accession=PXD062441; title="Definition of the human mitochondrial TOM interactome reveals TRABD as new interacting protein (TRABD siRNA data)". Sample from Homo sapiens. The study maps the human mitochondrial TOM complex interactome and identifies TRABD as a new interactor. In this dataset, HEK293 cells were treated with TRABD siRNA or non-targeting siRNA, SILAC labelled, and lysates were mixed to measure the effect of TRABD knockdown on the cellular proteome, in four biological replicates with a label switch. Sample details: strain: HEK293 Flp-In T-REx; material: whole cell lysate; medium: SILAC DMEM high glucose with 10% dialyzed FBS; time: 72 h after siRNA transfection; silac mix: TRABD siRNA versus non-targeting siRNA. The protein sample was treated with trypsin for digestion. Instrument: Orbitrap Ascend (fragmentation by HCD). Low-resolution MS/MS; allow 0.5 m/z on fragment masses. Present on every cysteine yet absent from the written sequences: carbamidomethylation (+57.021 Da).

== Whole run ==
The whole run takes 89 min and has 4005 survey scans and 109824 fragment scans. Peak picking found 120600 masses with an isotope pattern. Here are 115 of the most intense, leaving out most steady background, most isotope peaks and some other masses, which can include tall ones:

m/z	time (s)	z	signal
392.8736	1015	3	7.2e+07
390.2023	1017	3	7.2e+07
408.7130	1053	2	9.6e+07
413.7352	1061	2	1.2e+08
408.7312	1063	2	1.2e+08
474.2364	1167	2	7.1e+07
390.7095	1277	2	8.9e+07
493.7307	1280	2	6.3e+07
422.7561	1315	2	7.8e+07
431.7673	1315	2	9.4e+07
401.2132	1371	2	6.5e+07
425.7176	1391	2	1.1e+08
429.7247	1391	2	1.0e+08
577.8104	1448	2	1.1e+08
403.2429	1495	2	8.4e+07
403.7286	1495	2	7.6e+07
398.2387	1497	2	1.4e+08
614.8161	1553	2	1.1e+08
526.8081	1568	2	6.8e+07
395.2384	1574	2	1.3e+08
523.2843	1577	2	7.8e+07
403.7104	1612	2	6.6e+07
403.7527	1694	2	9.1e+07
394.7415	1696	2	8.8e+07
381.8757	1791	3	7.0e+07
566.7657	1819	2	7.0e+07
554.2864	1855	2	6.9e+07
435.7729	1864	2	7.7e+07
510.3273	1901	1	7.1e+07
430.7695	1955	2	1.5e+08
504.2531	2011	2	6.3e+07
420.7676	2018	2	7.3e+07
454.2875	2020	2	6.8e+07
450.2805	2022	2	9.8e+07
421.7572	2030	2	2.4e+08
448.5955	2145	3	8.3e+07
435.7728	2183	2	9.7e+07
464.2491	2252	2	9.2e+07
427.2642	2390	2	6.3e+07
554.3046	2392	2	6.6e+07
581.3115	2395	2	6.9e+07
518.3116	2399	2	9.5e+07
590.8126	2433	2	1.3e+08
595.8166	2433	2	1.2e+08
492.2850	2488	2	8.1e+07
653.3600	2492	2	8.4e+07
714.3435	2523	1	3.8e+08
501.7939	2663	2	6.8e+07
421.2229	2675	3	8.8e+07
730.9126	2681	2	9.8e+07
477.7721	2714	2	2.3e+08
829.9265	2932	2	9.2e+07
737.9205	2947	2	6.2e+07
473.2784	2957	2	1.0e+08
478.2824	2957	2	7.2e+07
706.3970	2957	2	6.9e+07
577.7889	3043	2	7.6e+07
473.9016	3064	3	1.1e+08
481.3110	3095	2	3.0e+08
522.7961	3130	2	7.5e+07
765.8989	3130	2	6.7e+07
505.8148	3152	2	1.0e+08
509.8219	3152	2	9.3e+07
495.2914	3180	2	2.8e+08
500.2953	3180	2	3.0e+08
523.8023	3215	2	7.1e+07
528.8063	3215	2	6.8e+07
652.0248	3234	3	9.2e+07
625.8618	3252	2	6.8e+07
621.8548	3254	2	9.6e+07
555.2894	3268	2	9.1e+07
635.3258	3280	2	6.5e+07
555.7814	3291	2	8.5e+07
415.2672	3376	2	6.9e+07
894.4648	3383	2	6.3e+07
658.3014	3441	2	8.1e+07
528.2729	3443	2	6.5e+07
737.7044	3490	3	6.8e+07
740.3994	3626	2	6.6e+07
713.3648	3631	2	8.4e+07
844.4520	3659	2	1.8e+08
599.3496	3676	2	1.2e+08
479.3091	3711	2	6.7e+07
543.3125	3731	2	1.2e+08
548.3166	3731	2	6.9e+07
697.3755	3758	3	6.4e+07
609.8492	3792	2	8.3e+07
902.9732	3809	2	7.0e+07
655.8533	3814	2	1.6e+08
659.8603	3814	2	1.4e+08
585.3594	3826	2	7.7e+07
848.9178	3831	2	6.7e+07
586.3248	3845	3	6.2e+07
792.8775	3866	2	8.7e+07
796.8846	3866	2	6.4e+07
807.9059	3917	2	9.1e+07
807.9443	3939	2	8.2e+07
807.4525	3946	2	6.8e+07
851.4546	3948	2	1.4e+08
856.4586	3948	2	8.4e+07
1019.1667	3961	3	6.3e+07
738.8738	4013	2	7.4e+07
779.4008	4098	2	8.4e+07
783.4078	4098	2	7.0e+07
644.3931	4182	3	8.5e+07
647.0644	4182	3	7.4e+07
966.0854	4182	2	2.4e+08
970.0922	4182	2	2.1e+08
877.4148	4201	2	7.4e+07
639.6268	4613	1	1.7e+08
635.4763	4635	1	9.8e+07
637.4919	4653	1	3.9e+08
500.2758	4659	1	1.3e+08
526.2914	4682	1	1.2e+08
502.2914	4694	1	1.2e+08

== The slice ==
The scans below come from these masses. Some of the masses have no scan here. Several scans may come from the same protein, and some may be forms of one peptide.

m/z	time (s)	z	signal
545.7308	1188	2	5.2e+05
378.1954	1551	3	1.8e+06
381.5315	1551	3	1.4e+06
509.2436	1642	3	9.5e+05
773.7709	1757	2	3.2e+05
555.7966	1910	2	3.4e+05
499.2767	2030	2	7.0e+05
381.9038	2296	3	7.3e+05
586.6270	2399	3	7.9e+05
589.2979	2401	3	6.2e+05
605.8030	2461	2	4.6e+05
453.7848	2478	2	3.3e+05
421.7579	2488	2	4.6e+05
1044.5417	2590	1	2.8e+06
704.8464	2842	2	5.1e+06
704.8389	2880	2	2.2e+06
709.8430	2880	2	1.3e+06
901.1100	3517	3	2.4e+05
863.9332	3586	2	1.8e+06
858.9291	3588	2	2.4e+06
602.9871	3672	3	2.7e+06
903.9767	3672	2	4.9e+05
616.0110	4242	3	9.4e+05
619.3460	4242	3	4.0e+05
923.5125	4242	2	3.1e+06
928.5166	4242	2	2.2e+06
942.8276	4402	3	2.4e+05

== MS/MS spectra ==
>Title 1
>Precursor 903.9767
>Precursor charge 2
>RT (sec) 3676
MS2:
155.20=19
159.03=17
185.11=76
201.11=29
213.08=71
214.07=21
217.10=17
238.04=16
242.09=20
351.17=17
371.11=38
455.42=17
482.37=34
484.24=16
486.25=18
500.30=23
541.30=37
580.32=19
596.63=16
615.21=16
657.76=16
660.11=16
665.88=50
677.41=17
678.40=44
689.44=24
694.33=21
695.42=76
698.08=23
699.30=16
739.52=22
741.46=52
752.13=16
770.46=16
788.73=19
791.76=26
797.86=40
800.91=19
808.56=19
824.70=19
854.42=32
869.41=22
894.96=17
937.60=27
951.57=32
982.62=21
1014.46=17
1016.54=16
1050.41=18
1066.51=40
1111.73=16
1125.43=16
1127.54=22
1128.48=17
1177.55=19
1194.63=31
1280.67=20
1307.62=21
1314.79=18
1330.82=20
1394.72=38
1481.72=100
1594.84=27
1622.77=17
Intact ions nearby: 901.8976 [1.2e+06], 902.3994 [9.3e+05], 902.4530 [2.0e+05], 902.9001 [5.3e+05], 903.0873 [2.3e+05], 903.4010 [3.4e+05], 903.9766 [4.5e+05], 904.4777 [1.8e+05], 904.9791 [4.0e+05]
Assignments: y1 = 155.20 | y2 = 242.09 | y3 = 371.11 | y4 = 484.24 | y5 = 541.30 | y6 = 678.40 | y8 = 951.57 | y9 = 1066.51 | y10 = 1194.63 | y11 = 1307.62 | y12 = 1394.72 | y12(2+) = 698.08 | y13 = 1481.72 | y14 = 1594.84 | y14(2+) = 797.86 | y15(2+) = 854.42 | b2 = 213.08 | b5 = 500.30 | b7 = 741.46 | b9 = 1016.54 | y10-17 = 1177.55 | b5-18 = 482.37 | a2 = 185.11 | p-18(2+) = 894.96
Peptide: VLISSLQDCLHGIESK(+8), high
From: Cleavage and polyadenylation specificity factor subunit 6 (CPSF6, Q16630)

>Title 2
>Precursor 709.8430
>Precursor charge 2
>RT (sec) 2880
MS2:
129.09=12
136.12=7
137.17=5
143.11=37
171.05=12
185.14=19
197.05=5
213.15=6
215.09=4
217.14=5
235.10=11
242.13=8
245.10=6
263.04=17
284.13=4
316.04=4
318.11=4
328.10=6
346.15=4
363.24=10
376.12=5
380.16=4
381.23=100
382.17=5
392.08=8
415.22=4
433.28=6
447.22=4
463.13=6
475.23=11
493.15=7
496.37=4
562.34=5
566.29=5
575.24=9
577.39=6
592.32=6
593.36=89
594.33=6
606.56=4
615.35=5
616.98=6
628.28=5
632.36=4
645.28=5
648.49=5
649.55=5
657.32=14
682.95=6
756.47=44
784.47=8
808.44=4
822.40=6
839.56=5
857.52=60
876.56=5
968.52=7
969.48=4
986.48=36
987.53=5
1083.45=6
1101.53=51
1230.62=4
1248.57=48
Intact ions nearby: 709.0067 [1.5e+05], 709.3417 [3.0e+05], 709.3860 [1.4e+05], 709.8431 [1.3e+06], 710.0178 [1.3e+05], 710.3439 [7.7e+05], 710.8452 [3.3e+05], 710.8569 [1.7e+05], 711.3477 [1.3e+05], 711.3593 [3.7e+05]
Assignments: y1 = 185.14 | y2 = 284.13 | y3 = 381.23 | y4 = 496.37 | y5 = 593.36 | y6 = 756.47 | y7 = 857.52 | y8 = 986.48 | y9 = 1101.53 | y10 = 1248.57 | b2 = 171.05 | b3 = 318.11 | b4 = 433.28 | b5 = 562.34 | y3-18 = 363.24 | y5-18 = 575.24 | y8-18 = 968.52 | y9-18 = 1083.45 | y10-18 = 1230.62 | b4-18 = 415.22 | b6-18 = 645.28 | b7-18 = 808.44 | a2 = 143.11 | imm. Y = 136.12 | y3 iso1 = 382.17 | y5 iso1 = 594.33 | y8 iso1 = 987.53
Peptide: AVFDETYPDPVR(+10), high
From: Alanine--tRNA ligase, cytoplasmic (AARS1, P49588)

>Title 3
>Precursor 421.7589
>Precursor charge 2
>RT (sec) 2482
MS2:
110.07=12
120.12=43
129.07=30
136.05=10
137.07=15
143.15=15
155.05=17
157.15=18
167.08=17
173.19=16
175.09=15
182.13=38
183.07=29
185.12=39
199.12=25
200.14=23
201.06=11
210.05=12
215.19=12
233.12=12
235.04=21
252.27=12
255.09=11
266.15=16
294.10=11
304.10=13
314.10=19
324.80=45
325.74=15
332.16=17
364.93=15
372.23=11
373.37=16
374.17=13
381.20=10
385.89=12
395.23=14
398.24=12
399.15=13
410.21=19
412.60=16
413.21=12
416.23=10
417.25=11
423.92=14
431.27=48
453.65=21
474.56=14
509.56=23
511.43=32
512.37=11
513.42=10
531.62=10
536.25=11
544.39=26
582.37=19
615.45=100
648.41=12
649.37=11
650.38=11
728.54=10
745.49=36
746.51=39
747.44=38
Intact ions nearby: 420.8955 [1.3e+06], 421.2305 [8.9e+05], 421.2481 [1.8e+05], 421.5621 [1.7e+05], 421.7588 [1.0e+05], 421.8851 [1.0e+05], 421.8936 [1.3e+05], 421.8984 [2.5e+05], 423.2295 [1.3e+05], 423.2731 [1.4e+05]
Assignments: y1 = 185.12 | y2 = 332.16 | y3 = 431.27 | y4 = 544.39 | y5 = 615.45 | b5 = 511.43 | b2-18 = 210.05 | b4-17 = 395.23 | imm. F = 120.12 | b5 iso1 = 512.37
Peptide: QVAIVFR(+10), high
From: Transcription factor p65 (RELA, Q04206)

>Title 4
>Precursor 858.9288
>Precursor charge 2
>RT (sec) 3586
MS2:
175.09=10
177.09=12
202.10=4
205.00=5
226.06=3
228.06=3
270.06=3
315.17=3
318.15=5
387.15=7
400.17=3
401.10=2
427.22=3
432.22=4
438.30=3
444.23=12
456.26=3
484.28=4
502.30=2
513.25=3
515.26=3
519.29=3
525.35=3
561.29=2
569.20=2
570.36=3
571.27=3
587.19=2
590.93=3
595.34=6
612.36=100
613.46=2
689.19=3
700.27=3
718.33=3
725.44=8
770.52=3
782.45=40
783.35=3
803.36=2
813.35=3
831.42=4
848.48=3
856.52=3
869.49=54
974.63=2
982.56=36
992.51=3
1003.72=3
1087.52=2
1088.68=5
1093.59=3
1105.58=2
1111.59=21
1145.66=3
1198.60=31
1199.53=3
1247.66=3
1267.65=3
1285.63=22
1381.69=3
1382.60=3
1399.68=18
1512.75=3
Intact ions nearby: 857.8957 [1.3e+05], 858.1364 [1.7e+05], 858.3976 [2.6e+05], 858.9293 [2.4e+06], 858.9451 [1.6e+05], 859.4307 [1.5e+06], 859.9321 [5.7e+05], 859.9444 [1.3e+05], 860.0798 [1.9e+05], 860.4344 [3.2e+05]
Assignments: y1 = 175.09 | y3 = 387.15 | y4 = 444.23 | y5 = 515.26 | y6 = 612.36 | y7 = 725.44 | y8 = 782.45 | y9 = 869.49 | y10 = 982.56 | y11 = 1111.59 | y12 = 1198.60 | y13 = 1285.63 | y14 = 1399.68 | y15 = 1512.75 | b2 = 205.00 | b3 = 318.15 | b4 = 432.22 | b5 = 519.29 | b8 = 848.48 | b10 = 992.51 | b11 = 1105.58 | y4-17 = 427.22 | y6-17 = 595.34 | y11-18 = 1093.59 | y13-18 = 1267.65 | y14-18 = 1381.69 | y14-17 = 1382.60 | b5-17 = 502.30 | b7-17 = 718.33 | b8-17 = 831.42 | b11-18 = 1087.52 | a2 = 177.09 | y6 iso1 = 613.46 | y8 iso1 = 783.35 | y12 iso1 = 1199.53
Peptide: GFLNSSELSGLPAGPDR, high
From: Elongation factor Ts, mitochondrial (TSFM, P43897)

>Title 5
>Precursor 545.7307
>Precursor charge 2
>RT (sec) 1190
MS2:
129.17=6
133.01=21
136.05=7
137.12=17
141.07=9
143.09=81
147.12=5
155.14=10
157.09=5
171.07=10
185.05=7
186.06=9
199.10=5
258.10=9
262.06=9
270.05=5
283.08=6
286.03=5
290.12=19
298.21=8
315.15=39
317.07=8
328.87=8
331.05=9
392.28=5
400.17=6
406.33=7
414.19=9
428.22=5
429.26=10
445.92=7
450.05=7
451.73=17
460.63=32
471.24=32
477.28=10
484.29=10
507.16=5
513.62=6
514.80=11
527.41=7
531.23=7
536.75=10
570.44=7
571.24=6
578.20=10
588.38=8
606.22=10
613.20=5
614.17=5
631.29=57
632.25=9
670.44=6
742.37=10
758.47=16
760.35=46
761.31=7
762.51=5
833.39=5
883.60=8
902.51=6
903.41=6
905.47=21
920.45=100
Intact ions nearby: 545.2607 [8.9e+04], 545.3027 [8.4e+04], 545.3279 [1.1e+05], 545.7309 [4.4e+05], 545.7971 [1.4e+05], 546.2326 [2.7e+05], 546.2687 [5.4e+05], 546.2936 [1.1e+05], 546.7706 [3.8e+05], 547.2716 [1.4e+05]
Assignments: y1 = 155.14 | y2 = 315.15 | y3 = 414.19 | y4 = 471.24 | y5 = 631.29 | y6 = 760.35 | y7 = 920.45 | y7(2+) = 460.63 | b2 = 171.07 | b3 = 331.05 | y1-18 = 137.12 | y2-17 = 298.21 | y5-17 = 614.17 | y6-18 = 742.37 | y7-17 = 903.41 | y7-18(2+) = 451.73 | a2 = 143.09 | p-18(2+) = 536.75 | y5 iso1 = 632.25 | y6 iso1 = 761.31
Peptide: GICECGVCK(+8), high
From: Integrin beta-1 (ITGB1, P05556)

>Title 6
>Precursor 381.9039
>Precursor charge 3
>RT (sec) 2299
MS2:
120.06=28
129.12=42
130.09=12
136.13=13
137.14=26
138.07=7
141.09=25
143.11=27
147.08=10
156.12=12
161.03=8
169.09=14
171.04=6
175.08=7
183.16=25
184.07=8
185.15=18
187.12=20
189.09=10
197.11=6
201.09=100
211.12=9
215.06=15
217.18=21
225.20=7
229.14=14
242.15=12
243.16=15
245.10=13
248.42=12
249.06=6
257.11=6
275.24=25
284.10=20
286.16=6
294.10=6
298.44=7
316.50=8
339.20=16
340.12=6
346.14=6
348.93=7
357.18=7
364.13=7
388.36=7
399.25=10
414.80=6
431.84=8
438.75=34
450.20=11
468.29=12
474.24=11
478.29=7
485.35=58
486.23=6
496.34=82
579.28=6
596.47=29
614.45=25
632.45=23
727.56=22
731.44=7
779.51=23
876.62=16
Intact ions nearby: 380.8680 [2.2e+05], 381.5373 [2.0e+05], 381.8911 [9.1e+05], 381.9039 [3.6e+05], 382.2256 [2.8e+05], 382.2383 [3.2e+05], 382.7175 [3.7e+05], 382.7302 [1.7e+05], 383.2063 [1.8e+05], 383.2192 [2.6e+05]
Assignments: y1 = 185.15 | y2 = 286.16 | y3 = 399.25 | y4 = 496.34 | y5 = 632.45 | y6 = 779.51 | y7 = 876.62 | y7(2+) = 438.75 | y8(2+) = 474.24 | b2 = 197.11 | y4-18 = 478.29 | y5-18 = 614.45 | a2 = 169.09 | imm. F = 120.06
Peptide: VPAPFK(+8)PITR(+10), high
From: Large ribosomal subunit protein uL16m (MRPL16, Q9NX20)

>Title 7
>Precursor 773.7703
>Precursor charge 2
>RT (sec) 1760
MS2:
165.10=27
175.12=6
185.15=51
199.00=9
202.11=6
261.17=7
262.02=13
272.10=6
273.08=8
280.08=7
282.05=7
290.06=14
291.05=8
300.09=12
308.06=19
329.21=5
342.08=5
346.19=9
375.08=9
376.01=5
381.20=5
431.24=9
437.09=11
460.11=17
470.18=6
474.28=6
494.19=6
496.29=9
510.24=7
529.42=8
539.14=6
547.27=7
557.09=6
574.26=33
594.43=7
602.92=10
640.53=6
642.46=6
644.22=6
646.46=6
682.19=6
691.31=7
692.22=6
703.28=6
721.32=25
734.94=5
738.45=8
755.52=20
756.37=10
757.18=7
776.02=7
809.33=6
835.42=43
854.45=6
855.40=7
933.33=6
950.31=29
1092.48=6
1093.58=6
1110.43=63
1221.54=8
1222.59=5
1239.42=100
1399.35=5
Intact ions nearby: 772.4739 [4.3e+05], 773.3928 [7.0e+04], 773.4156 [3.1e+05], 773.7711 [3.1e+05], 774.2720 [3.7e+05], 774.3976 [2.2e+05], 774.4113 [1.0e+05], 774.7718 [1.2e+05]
Assignments: y1 = 185.15 | y2 = 300.09 | y3 = 460.11 | y4 = 574.26 | y5 = 721.32 | y6 = 835.42 | y7 = 950.31 | y8 = 1110.43 | y9 = 1239.42 | y10 = 1399.35 | b2 = 308.06 | b3 = 437.09 | y2-18 = 282.05 | y4-17 = 557.09 | y5-18 = 703.28 | y7-17 = 933.33 | y8-18 = 1092.48 | y9-18 = 1221.54 | b2-18 = 290.06 | b6-17 = 809.33 | a2 = 280.08 | y9-18 iso1 = 1222.59
Peptide: FCECDNFNCDR(+10), high
From: Integrin beta-1 (ITGB1, P05556)

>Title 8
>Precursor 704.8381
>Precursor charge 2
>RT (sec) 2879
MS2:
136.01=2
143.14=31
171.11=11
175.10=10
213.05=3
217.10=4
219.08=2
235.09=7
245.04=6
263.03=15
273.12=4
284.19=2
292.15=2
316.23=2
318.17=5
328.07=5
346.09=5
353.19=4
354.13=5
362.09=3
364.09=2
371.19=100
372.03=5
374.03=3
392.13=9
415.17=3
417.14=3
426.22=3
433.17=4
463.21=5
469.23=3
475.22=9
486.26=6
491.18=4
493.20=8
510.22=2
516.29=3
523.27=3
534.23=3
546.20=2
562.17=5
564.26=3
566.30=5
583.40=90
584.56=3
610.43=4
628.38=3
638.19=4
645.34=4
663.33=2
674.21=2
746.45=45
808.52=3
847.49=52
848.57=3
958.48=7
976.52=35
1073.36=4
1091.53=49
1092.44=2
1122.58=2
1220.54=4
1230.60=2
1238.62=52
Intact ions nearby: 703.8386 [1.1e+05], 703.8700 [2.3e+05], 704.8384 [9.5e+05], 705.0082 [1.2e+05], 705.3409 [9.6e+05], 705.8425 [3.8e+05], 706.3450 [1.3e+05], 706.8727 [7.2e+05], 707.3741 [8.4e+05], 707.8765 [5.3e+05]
Against scan 2, the neutral mass is about 10.01 Da lighter. Recurring here: that scan's b2, b3, b4 and b5. Shifted by that mass: that scan's y1 to 175.10, y3 to 371.19, y4 to 486.26, y5 to 583.40, y6 to 746.45.
Assignments: y1 = 175.10 | y3 = 371.19 | y4 = 486.26 | y5 = 583.40 | y6 = 746.45 | y7 = 847.49 | y8 = 976.52 | y9 = 1091.53 | y10 = 1238.62 | b2 = 171.11 | b3 = 318.17 | b4 = 433.17 | b5 = 562.17 | b6 = 663.33 | y3-18 = 353.19 | y3-17 = 354.13 | y4-17 = 469.23 | y5-17 = 566.30 | y8-18 = 958.48 | y10-18 = 1220.54 | b4-18 = 415.17 | b6-18 = 645.34 | a2 = 143.14 | a5 = 534.23 | imm. Y = 136.01 | y3 iso1 = 372.03 | y5 iso1 = 584.56 | y7 iso1 = 848.57 | y9 iso1 = 1092.44
Peptide: AVFDETYPDPVR, high
From: Alanine--tRNA ligase, cytoplasmic (AARS1, P49588)

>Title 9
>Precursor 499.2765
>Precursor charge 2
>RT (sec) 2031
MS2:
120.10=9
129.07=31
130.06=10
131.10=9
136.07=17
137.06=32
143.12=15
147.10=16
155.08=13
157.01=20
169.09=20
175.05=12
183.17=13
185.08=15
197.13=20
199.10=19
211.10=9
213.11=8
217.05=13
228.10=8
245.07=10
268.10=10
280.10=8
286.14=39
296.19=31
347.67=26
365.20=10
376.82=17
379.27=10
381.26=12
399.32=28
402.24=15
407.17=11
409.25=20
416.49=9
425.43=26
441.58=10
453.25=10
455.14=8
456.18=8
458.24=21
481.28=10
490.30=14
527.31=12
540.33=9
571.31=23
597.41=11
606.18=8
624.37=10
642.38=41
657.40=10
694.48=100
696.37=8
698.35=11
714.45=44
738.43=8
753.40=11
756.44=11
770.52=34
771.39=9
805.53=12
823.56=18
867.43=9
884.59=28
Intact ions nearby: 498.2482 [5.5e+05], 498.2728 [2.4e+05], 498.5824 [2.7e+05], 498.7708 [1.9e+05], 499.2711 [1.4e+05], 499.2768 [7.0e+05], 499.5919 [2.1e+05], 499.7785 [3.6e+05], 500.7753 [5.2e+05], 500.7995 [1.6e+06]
Assignments: y1 = 185.08 | y3 = 458.24 | y4 = 571.31 | y4(2+) = 286.14 | y5 = 642.38 | y6 = 770.52 | y7 = 884.59 | b2 = 228.10 | b5 = 540.33 | y2-18 = 280.10 | y6-17 = 753.40 | y7-17 = 867.43 | b2-17 = 211.10 | b4-18 = 409.25 | p-18(2+) = 490.30 | y6 iso1 = 771.39
Peptide: LNQALCLR(+10), high
From: Sperm-associated antigen 5 (SPAG5, Q96R06)

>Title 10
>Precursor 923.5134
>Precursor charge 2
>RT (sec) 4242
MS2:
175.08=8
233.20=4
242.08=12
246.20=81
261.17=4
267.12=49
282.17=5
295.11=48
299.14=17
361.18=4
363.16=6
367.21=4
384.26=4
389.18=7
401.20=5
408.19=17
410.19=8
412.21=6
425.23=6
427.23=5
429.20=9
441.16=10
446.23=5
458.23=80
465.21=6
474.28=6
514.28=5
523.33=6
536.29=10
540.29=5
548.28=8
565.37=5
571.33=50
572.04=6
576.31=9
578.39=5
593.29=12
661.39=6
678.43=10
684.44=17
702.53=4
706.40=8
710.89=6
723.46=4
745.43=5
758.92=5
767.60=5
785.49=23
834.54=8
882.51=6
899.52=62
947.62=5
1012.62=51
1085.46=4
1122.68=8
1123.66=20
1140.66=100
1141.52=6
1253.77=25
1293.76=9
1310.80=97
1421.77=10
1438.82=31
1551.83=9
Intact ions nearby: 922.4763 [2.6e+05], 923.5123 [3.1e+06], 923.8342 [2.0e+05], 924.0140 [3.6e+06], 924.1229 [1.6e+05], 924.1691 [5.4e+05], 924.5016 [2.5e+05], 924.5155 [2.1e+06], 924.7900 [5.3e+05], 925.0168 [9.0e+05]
Assignments: y1 = 175.08 | y2 = 246.20 | y3 = 361.18 | y4 = 458.23 | y5 = 571.33 | y6 = 684.44 | y7 = 785.49 | y8 = 899.52 | y9 = 1012.62 | y10 = 1140.66 | y11 = 1253.77 | y12 = 1310.80 | y13 = 1438.82 | y14 = 1551.83 | b2 = 295.11 | b3 = 408.19 | b4 = 536.29 | b5 = 593.29 | b6 = 706.40 | b7 = 834.54 | b8 = 947.62 | y8-17 = 882.51 | y10-18 = 1122.68 | y10-17 = 1123.66 | y12-17 = 1293.76 | y13-17 = 1421.77 | y13-18(2+) = 710.89 | b5-17 = 576.31 | a2 = 267.12 | a5 = 565.37 | a6 = 678.43 | y4-17 or y8-18(2+) = 441.16 | y10 iso1 = 1141.52
Peptide: FFLQGIQLNTILPDAR, high
From: Lysosome-associated membrane glycoprotein 1 (LAMP1, P11279)

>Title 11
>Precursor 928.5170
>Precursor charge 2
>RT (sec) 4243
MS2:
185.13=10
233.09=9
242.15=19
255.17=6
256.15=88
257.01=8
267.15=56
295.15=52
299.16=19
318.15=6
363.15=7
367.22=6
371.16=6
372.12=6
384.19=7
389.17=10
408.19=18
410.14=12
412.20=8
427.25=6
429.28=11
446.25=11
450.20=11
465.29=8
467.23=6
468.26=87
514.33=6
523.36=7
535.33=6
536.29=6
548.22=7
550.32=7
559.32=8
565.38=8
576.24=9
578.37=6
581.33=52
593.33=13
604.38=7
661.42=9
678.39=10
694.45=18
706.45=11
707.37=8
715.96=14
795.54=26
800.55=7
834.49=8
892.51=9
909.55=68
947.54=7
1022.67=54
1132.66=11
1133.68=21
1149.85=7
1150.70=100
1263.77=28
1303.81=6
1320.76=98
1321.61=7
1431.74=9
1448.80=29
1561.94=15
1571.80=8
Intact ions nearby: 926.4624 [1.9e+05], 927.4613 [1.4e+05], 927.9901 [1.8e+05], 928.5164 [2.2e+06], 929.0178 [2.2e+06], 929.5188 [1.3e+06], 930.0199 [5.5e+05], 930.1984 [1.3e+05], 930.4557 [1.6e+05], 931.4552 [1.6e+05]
Compared with scan 10, this peptide measures about 10.01 Da heavier. The peaks in common include scan 10's b2, b3, b4, b5, b6, b7 and b8. Shifted by that mass: that scan's y1 to 185.13, y2 to 256.15, y3 to 371.16, y4 to 468.26, y5 to 581.33.
Assignments: y1 = 185.13 | y2 = 256.15 | y3 = 371.16 | y4 = 468.26 | y5 = 581.33 | y6 = 694.45 | y7 = 795.54 | y8 = 909.55 | y9 = 1022.67 | y10 = 1150.70 | y11 = 1263.77 | y12 = 1320.76 | y13 = 1448.80 | y14 = 1561.94 | b2 = 295.15 | b3 = 408.19 | b4 = 536.29 | b5 = 593.33 | b6 = 706.45 | b7 = 834.49 | b8 = 947.54 | y4-18 = 450.20 | y8-17 = 892.51 | y8-18(2+) = 446.25 | y10-18 = 1132.66 | y10-17 = 1133.68 | y12-17 = 1303.81 | y13-17 = 1431.74 | y13-18(2+) = 715.96 | b5-17 = 576.24 | a2 = 267.15 | a5 = 565.38 | a6 = 678.39 | y12 iso1 = 1321.61
Peptide: FFLQGIQLNTILPDAR(+10), high
From: Lysosome-associated membrane glycoprotein 1 (LAMP1, P11279)

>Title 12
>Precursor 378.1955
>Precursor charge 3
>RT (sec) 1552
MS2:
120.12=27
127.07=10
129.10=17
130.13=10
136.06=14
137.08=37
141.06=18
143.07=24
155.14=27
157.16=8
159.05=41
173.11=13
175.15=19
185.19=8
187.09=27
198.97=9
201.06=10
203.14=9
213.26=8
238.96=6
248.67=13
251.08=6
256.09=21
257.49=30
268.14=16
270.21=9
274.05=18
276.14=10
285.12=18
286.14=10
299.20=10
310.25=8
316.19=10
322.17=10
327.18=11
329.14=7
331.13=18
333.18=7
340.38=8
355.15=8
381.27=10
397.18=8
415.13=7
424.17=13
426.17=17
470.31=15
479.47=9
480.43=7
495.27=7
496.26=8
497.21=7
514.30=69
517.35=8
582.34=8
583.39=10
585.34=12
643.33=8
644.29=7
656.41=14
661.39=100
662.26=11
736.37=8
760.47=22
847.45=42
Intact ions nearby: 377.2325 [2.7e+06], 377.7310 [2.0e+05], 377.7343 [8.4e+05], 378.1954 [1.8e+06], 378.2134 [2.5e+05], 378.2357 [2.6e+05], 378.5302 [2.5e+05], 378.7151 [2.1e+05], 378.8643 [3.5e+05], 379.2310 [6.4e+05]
Assignments: y1 = 175.15 | y2 = 276.14 | y4 = 514.30 | y5 = 661.39 | y5(2+) = 331.13 | y6 = 760.47 | y7 = 847.45 | y7(2+) = 424.17 | y9(2+) = 517.35 | b2 = 157.16 | b6(2+) = 310.25 | y4-18 = 496.26 | y5-18 = 643.33 | b3-18 = 268.14 | b4-18 = 355.15 | a2 = 129.10 | imm. F = 120.12 | y5 iso1 = 662.26
Peptide: VGESVFHTTR, high
From: NADH dehydrogenase [ubiquinone] 1 alpha subcomplex subunit 13 (NDUFA13, Q9P0J0)

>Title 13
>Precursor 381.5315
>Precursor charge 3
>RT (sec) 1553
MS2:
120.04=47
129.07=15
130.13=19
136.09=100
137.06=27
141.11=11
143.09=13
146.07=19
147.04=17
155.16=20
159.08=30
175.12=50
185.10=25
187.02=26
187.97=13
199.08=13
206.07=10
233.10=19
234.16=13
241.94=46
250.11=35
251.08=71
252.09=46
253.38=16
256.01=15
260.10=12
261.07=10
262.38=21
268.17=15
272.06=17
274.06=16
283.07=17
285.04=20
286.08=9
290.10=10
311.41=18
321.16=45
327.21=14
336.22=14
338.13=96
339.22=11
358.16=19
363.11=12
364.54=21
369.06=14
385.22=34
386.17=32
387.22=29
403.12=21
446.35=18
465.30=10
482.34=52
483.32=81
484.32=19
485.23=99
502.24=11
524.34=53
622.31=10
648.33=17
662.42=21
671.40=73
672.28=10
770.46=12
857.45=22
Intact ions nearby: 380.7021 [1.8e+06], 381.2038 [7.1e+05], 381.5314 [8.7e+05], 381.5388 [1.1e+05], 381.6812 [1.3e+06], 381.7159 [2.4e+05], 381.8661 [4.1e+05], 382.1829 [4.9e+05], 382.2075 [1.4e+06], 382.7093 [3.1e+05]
Relative to scan 12, the neutral mass is about 10.01 Da heavier. Moved by the same mass, divided by the ion's charge: scan 12's y1 to 185.10, y4 to 524.34, y5 to 671.40, y5(2+) to 336.22, y6 to 770.46.
Assignments: y1 = 185.10 | y3 = 387.22 | y4 = 524.34 | y5 = 671.40 | y5(2+) = 336.22 | y6 = 770.46 | a2 = 129.07 | b3-18 or y2-18 = 268.17 | y7 or b8 = 857.45 | imm. F = 120.04 | y5 iso1 = 672.28
Peptide: VGESVFHTTR(+10), high
From: NADH dehydrogenase [ubiquinone] 1 alpha subcomplex subunit 13 (NDUFA13, Q9P0J0)

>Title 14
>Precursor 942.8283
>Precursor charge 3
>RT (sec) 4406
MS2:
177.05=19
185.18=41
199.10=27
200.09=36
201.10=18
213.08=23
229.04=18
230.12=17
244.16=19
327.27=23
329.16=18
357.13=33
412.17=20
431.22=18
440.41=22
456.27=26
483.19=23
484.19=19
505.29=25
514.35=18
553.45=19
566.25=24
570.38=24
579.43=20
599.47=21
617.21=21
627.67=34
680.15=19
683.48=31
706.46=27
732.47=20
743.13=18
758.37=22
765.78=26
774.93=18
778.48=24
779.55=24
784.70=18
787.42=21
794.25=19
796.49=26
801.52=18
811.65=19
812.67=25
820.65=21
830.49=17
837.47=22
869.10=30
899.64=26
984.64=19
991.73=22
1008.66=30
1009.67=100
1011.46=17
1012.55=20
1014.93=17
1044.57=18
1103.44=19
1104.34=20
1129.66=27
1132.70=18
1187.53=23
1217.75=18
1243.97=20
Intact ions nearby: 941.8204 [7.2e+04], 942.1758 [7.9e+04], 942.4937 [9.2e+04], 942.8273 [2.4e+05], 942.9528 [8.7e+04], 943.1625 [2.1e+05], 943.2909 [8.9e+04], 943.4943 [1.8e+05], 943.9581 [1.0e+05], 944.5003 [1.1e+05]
Assignments: y5 = 570.38 | y6 = 683.48 | y9 = 1009.67 | y9(2+) = 505.29 | b3 = 357.13 | b4 = 456.27 | b7 = 830.49 | b17(2+) = 1008.66 | b13-18(2+) = 779.55 | a2 = 200.09 | a3 = 329.16 | y14(2+) or y7 = 811.65
Peptide: NLEVLNFFNNQIEELPTQISSLQK(+8), fairly high
From: Ras suppressor protein 1 (RSU1, Q15404)

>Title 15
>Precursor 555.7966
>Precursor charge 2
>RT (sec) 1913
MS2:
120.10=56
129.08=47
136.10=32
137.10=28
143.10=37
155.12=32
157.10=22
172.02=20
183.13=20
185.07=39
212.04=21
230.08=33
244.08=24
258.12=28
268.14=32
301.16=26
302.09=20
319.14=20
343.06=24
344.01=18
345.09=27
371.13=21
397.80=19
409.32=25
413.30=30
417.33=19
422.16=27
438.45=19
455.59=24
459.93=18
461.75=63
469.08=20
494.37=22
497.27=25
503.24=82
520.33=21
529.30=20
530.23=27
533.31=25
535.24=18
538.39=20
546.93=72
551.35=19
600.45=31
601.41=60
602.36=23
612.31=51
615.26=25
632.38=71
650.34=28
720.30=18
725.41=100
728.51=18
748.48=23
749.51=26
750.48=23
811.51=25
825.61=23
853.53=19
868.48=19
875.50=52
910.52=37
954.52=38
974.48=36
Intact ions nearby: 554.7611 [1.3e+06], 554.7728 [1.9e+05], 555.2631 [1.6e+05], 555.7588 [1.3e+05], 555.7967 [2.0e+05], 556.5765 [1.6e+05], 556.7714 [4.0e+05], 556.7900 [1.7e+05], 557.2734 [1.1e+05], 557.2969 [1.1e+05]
Assignments: y1 = 155.12 | y2 = 268.14 | y4 = 497.27 | y5 = 612.31 | y6 = 725.41 | y7 = 853.53 | y8 = 954.52 | b2 = 157.10 | b3 = 258.12 | a2 = 129.08 | a3 = 230.08 | p-18(2+) = 546.93
Peptide: GVTQIDNDLK(+8), high
From: V-type proton ATPase subunit C 1 (ATP6V1C1, P21283)

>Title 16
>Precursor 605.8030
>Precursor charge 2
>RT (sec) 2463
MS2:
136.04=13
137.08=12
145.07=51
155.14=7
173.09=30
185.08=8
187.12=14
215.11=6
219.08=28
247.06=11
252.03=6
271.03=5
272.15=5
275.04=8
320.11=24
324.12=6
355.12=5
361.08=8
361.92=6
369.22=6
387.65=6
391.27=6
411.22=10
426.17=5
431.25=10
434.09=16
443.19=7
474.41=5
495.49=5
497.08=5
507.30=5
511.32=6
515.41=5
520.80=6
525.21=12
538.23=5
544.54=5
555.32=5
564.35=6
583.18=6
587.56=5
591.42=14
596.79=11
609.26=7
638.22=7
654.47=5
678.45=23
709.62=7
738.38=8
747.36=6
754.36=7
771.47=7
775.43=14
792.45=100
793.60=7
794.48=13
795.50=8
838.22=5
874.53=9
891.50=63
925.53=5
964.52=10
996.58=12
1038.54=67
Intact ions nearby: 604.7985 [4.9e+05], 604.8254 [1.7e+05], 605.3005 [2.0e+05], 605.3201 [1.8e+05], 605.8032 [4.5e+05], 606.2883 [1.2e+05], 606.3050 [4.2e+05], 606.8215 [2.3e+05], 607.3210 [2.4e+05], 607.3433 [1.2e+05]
Assignments: y3 = 431.25 | y4 = 591.42 | y5 = 678.45 | y6 = 792.45 | y7 = 891.50 | y8 = 1038.54 | y9(2+) = 555.32 | b2 = 173.09 | b3 = 320.11 | y6-17 = 775.43 | y7-17 = 874.53 | b5-18 = 515.41 | b8-18 = 925.53 | a2 = 145.07 | a4 = 391.27 | p-18(2+) = 596.79 | imm. Y = 136.04 | y6 iso1 = 793.60
Peptide: TAFVNSCYIK(+8), high
From: Large ribosomal subunit protein mL44 (MRPL44, Q9H9J2)

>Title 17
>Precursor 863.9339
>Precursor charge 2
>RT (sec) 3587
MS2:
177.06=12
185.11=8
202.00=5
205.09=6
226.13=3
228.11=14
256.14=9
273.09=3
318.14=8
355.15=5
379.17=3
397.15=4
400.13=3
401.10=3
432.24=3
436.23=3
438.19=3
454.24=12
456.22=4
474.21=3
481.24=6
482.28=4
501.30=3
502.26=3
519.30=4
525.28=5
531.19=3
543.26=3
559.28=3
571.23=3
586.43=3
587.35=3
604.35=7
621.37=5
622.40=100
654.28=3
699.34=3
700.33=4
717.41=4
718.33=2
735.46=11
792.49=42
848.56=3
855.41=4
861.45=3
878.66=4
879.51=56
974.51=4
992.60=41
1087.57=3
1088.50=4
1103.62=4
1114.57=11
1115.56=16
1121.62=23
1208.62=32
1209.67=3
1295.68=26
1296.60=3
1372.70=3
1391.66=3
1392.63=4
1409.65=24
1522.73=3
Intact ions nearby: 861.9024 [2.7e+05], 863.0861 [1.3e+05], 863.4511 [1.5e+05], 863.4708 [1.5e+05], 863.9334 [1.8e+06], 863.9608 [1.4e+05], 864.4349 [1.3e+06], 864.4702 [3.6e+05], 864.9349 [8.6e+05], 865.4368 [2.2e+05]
Relative to scan 4, the neutral mass is about 10.01 Da heavier. The peaks in common include scan 4's b2, b3, b4, b5 and b8. Moved by the same mass: scan 4's y1 to 185.11, y3 to 397.15, y4 to 454.24, y5 to 525.28, y6 to 622.40.
Assignments: y1 = 185.11 | y3 = 397.15 | y4 = 454.24 | y5 = 525.28 | y6 = 622.40 | y7 = 735.46 | y8 = 792.49 | y9 = 879.51 | y10 = 992.60 | y11 = 1121.62 | y12 = 1208.62 | y13 = 1295.68 | y14 = 1409.65 | y15 = 1522.73 | b2 = 205.09 | b3 = 318.14 | b4 = 432.24 | b5 = 519.30 | b8 = 848.56 | y3-18 = 379.17 | y4-18 = 436.23 | y6-18 = 604.35 | y9-18 = 861.45 | y11-18 = 1103.62 | y14-18 = 1391.66 | y14-17 = 1392.63 | b5-18 = 501.30 | b5-17 = 502.26 | b11-18 = 1087.57 | b11-17 = 1088.50 | a2 = 177.06 | y12 iso1 = 1209.67 | y13 iso1 = 1296.60
Peptide: GFLNSSELSGLPAGPDR(+10), high
From: Elongation factor Ts, mitochondrial (TSFM, P43897)

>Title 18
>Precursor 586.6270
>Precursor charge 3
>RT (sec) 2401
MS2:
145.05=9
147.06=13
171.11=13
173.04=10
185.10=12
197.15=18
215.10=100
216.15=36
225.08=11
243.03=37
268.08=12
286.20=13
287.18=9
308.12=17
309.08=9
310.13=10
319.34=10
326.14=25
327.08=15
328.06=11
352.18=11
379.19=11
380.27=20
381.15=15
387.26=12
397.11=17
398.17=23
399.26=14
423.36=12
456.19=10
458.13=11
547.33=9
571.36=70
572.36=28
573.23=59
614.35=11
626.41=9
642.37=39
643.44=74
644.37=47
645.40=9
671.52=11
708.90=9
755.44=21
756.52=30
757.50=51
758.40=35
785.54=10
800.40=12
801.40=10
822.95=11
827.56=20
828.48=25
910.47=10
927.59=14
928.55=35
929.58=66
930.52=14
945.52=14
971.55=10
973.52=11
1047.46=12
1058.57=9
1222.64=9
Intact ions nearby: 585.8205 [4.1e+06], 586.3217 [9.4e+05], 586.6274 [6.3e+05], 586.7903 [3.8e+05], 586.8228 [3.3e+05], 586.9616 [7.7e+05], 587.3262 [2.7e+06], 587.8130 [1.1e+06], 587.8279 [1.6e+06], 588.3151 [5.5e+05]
Assignments: y1 = 147.06 | y2 = 310.13 | y3 = 423.36 | y7 = 910.47 | y7(2+) = 456.19 | y8 = 1047.46 | y11(2+) = 708.90 | y13(2+) = 822.95 | b2 = 243.03 | y10-18(2+) = 643.44 | b2-18 = 225.08 | a2 = 215.10
Peptide: IEVLQQHENEDIYK, high
From: Importin subunit alpha-4 (KPNA3, O00505)

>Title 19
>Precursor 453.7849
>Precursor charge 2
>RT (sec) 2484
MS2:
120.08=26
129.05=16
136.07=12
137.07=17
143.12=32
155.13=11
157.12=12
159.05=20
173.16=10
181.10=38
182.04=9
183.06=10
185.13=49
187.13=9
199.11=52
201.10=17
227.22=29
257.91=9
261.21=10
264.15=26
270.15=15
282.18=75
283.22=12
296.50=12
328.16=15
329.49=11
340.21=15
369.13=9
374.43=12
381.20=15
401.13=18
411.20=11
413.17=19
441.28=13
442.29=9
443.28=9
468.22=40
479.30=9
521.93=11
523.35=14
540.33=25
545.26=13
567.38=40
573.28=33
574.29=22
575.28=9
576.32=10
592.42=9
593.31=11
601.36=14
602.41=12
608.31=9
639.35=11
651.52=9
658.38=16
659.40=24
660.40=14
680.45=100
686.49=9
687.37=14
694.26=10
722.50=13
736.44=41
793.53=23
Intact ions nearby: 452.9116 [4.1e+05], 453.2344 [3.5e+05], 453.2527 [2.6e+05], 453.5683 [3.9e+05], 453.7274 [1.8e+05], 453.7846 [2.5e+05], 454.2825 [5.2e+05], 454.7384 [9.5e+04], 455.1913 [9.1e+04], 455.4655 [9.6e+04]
Assignments: y1 = 185.13 | y2 = 282.18 | y3 = 411.20 | y4 = 468.22 | y5 = 567.38 | y6 = 680.45 | y7 = 793.53 | b2 = 227.22 | b3 = 340.21 | b7 = 722.50 | a2 = 199.11
Peptide: ILLVGEPR(+10), high
From: Mitochondrial Rho GTPase 1 (RHOT1, Q8IXI2)

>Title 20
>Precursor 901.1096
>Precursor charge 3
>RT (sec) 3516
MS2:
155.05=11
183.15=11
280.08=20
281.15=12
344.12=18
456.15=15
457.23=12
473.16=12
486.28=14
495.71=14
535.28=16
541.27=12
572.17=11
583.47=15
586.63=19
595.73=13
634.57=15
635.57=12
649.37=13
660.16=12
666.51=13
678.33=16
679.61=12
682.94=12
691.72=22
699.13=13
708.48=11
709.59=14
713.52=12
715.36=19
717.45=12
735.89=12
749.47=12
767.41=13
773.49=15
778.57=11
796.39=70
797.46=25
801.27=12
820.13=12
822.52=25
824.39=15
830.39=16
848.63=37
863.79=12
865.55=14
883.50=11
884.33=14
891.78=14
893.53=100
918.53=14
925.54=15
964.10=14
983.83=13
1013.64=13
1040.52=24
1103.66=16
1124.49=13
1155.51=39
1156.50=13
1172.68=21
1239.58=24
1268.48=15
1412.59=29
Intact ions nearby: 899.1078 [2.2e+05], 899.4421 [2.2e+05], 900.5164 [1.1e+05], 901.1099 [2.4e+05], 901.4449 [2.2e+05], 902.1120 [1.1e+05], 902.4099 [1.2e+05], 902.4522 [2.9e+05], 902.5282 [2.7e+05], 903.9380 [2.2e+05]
Assignments: y1 = 155.05 | y4 = 456.15 | y8 = 796.39 | y9 = 925.54 | y10 = 1040.52 | y11 = 1155.51 | y12 = 1268.48 | y13(2+) = 678.33 | y14 = 1412.59 | y26(3+) = 863.79 | b5 = 535.28 | b6 = 634.57 | b8 = 822.52 | b9 = 893.53 | b11 = 1103.66 | b15(2+) = 717.45 | b12-18 = 1172.68 | b15-18(2+) = 708.48 | a9 = 865.55 | y8 iso1 = 797.46 | y11 iso1 = 1156.50
Peptide: LGQHVVGMAPLSVGSLDDEPGGEAETK(+8), high
From: Elongation factor Ts, mitochondrial (TSFM, P43897)

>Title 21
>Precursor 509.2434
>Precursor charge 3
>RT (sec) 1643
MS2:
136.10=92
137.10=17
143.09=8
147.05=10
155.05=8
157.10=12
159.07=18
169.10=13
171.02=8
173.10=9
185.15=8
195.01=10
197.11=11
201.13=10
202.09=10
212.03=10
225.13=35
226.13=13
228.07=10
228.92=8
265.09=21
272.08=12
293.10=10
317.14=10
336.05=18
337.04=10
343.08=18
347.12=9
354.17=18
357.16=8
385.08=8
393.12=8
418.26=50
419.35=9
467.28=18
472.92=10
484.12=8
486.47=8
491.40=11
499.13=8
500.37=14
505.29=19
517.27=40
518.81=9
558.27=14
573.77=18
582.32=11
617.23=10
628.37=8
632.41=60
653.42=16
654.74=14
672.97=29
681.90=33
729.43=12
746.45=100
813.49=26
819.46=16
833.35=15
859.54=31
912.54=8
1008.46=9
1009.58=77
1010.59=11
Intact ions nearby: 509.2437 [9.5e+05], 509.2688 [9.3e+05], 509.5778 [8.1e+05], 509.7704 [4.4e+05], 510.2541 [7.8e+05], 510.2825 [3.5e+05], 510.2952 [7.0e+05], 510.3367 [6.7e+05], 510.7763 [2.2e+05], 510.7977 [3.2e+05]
Assignments: y1 = 155.05 | y3 = 354.17 | y4 = 467.28 | y5 = 582.32 | y6 = 653.42 | y7 = 813.49 | y8 = 912.54 | y9 = 1009.58 | y9(2+) = 505.29 | y10(2+) = 573.77 | y12(2+) = 681.90 | b2 = 293.10 | b4 = 517.27 | b6(2+) = 357.16 | b8(2+) = 472.92 | a2 = 265.09 | imm. Y = 136.10 | y9 iso1 = 1010.59
Peptide: YESHPVCADLQAK(+8), high
From: MICOS complex subunit MIC19 (CHCHD3, Q9NX63)

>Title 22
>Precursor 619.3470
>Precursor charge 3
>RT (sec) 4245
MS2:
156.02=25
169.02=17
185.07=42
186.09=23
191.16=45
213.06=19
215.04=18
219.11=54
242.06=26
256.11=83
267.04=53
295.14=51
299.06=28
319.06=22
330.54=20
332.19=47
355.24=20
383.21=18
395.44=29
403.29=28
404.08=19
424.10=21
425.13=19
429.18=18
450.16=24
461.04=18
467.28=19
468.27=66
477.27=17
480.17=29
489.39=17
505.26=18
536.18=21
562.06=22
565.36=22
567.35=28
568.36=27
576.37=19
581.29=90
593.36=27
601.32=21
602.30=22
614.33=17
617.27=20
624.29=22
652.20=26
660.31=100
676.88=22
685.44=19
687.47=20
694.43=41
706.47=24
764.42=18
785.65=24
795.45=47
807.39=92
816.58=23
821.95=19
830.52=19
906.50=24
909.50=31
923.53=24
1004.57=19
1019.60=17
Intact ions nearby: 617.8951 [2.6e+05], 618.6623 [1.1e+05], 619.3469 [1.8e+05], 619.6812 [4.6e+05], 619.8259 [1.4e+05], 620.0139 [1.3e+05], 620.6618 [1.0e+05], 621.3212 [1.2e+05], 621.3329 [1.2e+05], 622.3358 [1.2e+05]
Same neutral mass as scan 11, in a different charge state and at about the same time. The peaks in common include scan 11's b6, y1, y2, y4, y5, y6, y7 and y8.
Assignments: y1 = 185.07 | y2 = 256.11 | y4 = 468.27 | y5 = 581.29 | y6 = 694.43 | y7 = 795.45 | y8 = 909.50 | b2 = 295.14 | b5 = 593.36 | b6 = 706.47 | a2 = 267.04 | a5 = 565.36
Peptide: FFLQGIQLNTILPDAR(+10), high
From: Lysosome-associated membrane glycoprotein 1 (LAMP1, P11279)

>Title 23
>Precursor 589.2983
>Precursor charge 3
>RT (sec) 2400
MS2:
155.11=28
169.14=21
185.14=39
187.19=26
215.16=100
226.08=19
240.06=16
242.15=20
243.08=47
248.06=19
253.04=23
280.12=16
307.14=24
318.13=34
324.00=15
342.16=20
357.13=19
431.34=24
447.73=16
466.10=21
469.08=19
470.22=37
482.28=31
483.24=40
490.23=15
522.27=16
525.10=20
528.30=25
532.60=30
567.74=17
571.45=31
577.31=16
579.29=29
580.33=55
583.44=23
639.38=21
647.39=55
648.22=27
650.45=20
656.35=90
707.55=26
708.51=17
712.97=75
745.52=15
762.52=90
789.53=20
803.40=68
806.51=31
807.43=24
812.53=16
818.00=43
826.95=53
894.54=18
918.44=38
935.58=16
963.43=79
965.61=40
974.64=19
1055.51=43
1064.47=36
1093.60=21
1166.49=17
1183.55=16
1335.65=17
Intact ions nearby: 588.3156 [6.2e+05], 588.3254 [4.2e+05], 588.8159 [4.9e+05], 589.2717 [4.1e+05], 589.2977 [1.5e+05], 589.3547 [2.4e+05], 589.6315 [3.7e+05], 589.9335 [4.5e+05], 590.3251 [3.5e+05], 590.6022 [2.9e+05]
Relative to scan 18, this peptide measures about 8.01 Da heavier. Shared peaks include that scan's b2. Shifted by that mass: scan 18's y1 to 155.11, y2 to 318.13, y3 to 431.34, y7 to 918.44, y8 to 1055.51.
Assignments: y1 = 155.11 | y2 = 318.13 | y3 = 431.34 | y7 = 918.44 | y8 = 1055.51 | y9 = 1183.55 | y10(2+) = 656.35 | y11(2+) = 712.97 | y12(2+) = 762.52 | y13(2+) = 826.95 | b2 = 243.08 | b3 = 342.16 | b11 = 1335.65 | b13(2+) = 806.51 | y9-17 = 1166.49 | a2 = 215.16 | y8(2+) or y4-18 = 528.30
Peptide: IEVLQQHENEDIYK(+8), high
From: Importin subunit alpha-4 (KPNA3, O00505)

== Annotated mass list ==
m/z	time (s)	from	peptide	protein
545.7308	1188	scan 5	GICECGVCK(+8)	ITGB1
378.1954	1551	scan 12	VGESVFHTTR	NDUFA13
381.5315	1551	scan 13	VGESVFHTTR(+10)	NDUFA13
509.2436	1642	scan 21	YESHPVCADLQAK(+8)	CHCHD3
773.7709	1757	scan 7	FCECDNFNCDR(+10)	ITGB1
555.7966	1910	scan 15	GVTQIDNDLK(+8)	ATP6V1C1
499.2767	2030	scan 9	LNQALCLR(+10)	SPAG5
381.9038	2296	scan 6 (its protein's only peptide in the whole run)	VPAPFK(+8)PITR(+10)	MRPL16 (rests on one peptide)
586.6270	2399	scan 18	IEVLQQHENEDIYK	KPNA3
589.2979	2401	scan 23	IEVLQQHENEDIYK(+8)	KPNA3
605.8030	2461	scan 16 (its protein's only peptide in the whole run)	TAFVNSCYIK(+8)	MRPL44 (rests on one peptide)
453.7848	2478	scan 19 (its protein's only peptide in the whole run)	ILLVGEPR(+10)	RHOT1 (rests on one peptide)
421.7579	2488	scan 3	QVAIVFR(+10)	RELA
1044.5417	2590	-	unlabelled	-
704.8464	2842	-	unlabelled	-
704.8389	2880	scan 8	AVFDETYPDPVR	AARS1
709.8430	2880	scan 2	AVFDETYPDPVR(+10)	AARS1
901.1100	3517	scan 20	LGQHVVGMAPLSVGSLDDEPGGEAETK(+8)	TSFM
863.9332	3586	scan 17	GFLNSSELSGLPAGPDR(+10)	TSFM
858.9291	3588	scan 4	GFLNSSELSGLPAGPDR	TSFM
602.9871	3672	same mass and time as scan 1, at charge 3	VLISSLQDCLHGIESK(+8)	CPSF6
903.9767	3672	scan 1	VLISSLQDCLHGIESK(+8)	CPSF6
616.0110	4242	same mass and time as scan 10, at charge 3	FFLQGIQLNTILPDAR	LAMP1
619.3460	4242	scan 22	FFLQGIQLNTILPDAR(+10)	LAMP1
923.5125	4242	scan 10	FFLQGIQLNTILPDAR	LAMP1
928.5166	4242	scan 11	FFLQGIQLNTILPDAR(+10)	LAMP1
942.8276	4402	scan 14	NLEVLNFFNNQIEELPTQISSLQK(+8)	RSU1

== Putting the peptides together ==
- Scans 4, 17 and 20: 2 peptides of Elongation factor Ts, mitochondrial (TSFM, P43897). These scans cover residues 162-178 and 256-282 of its 325 residues.
- Scans 5 and 7: 2 peptides of Integrin beta-1 (ITGB1, P05556). These scans cover residues 552-562 and 611-619 of its 798 residues.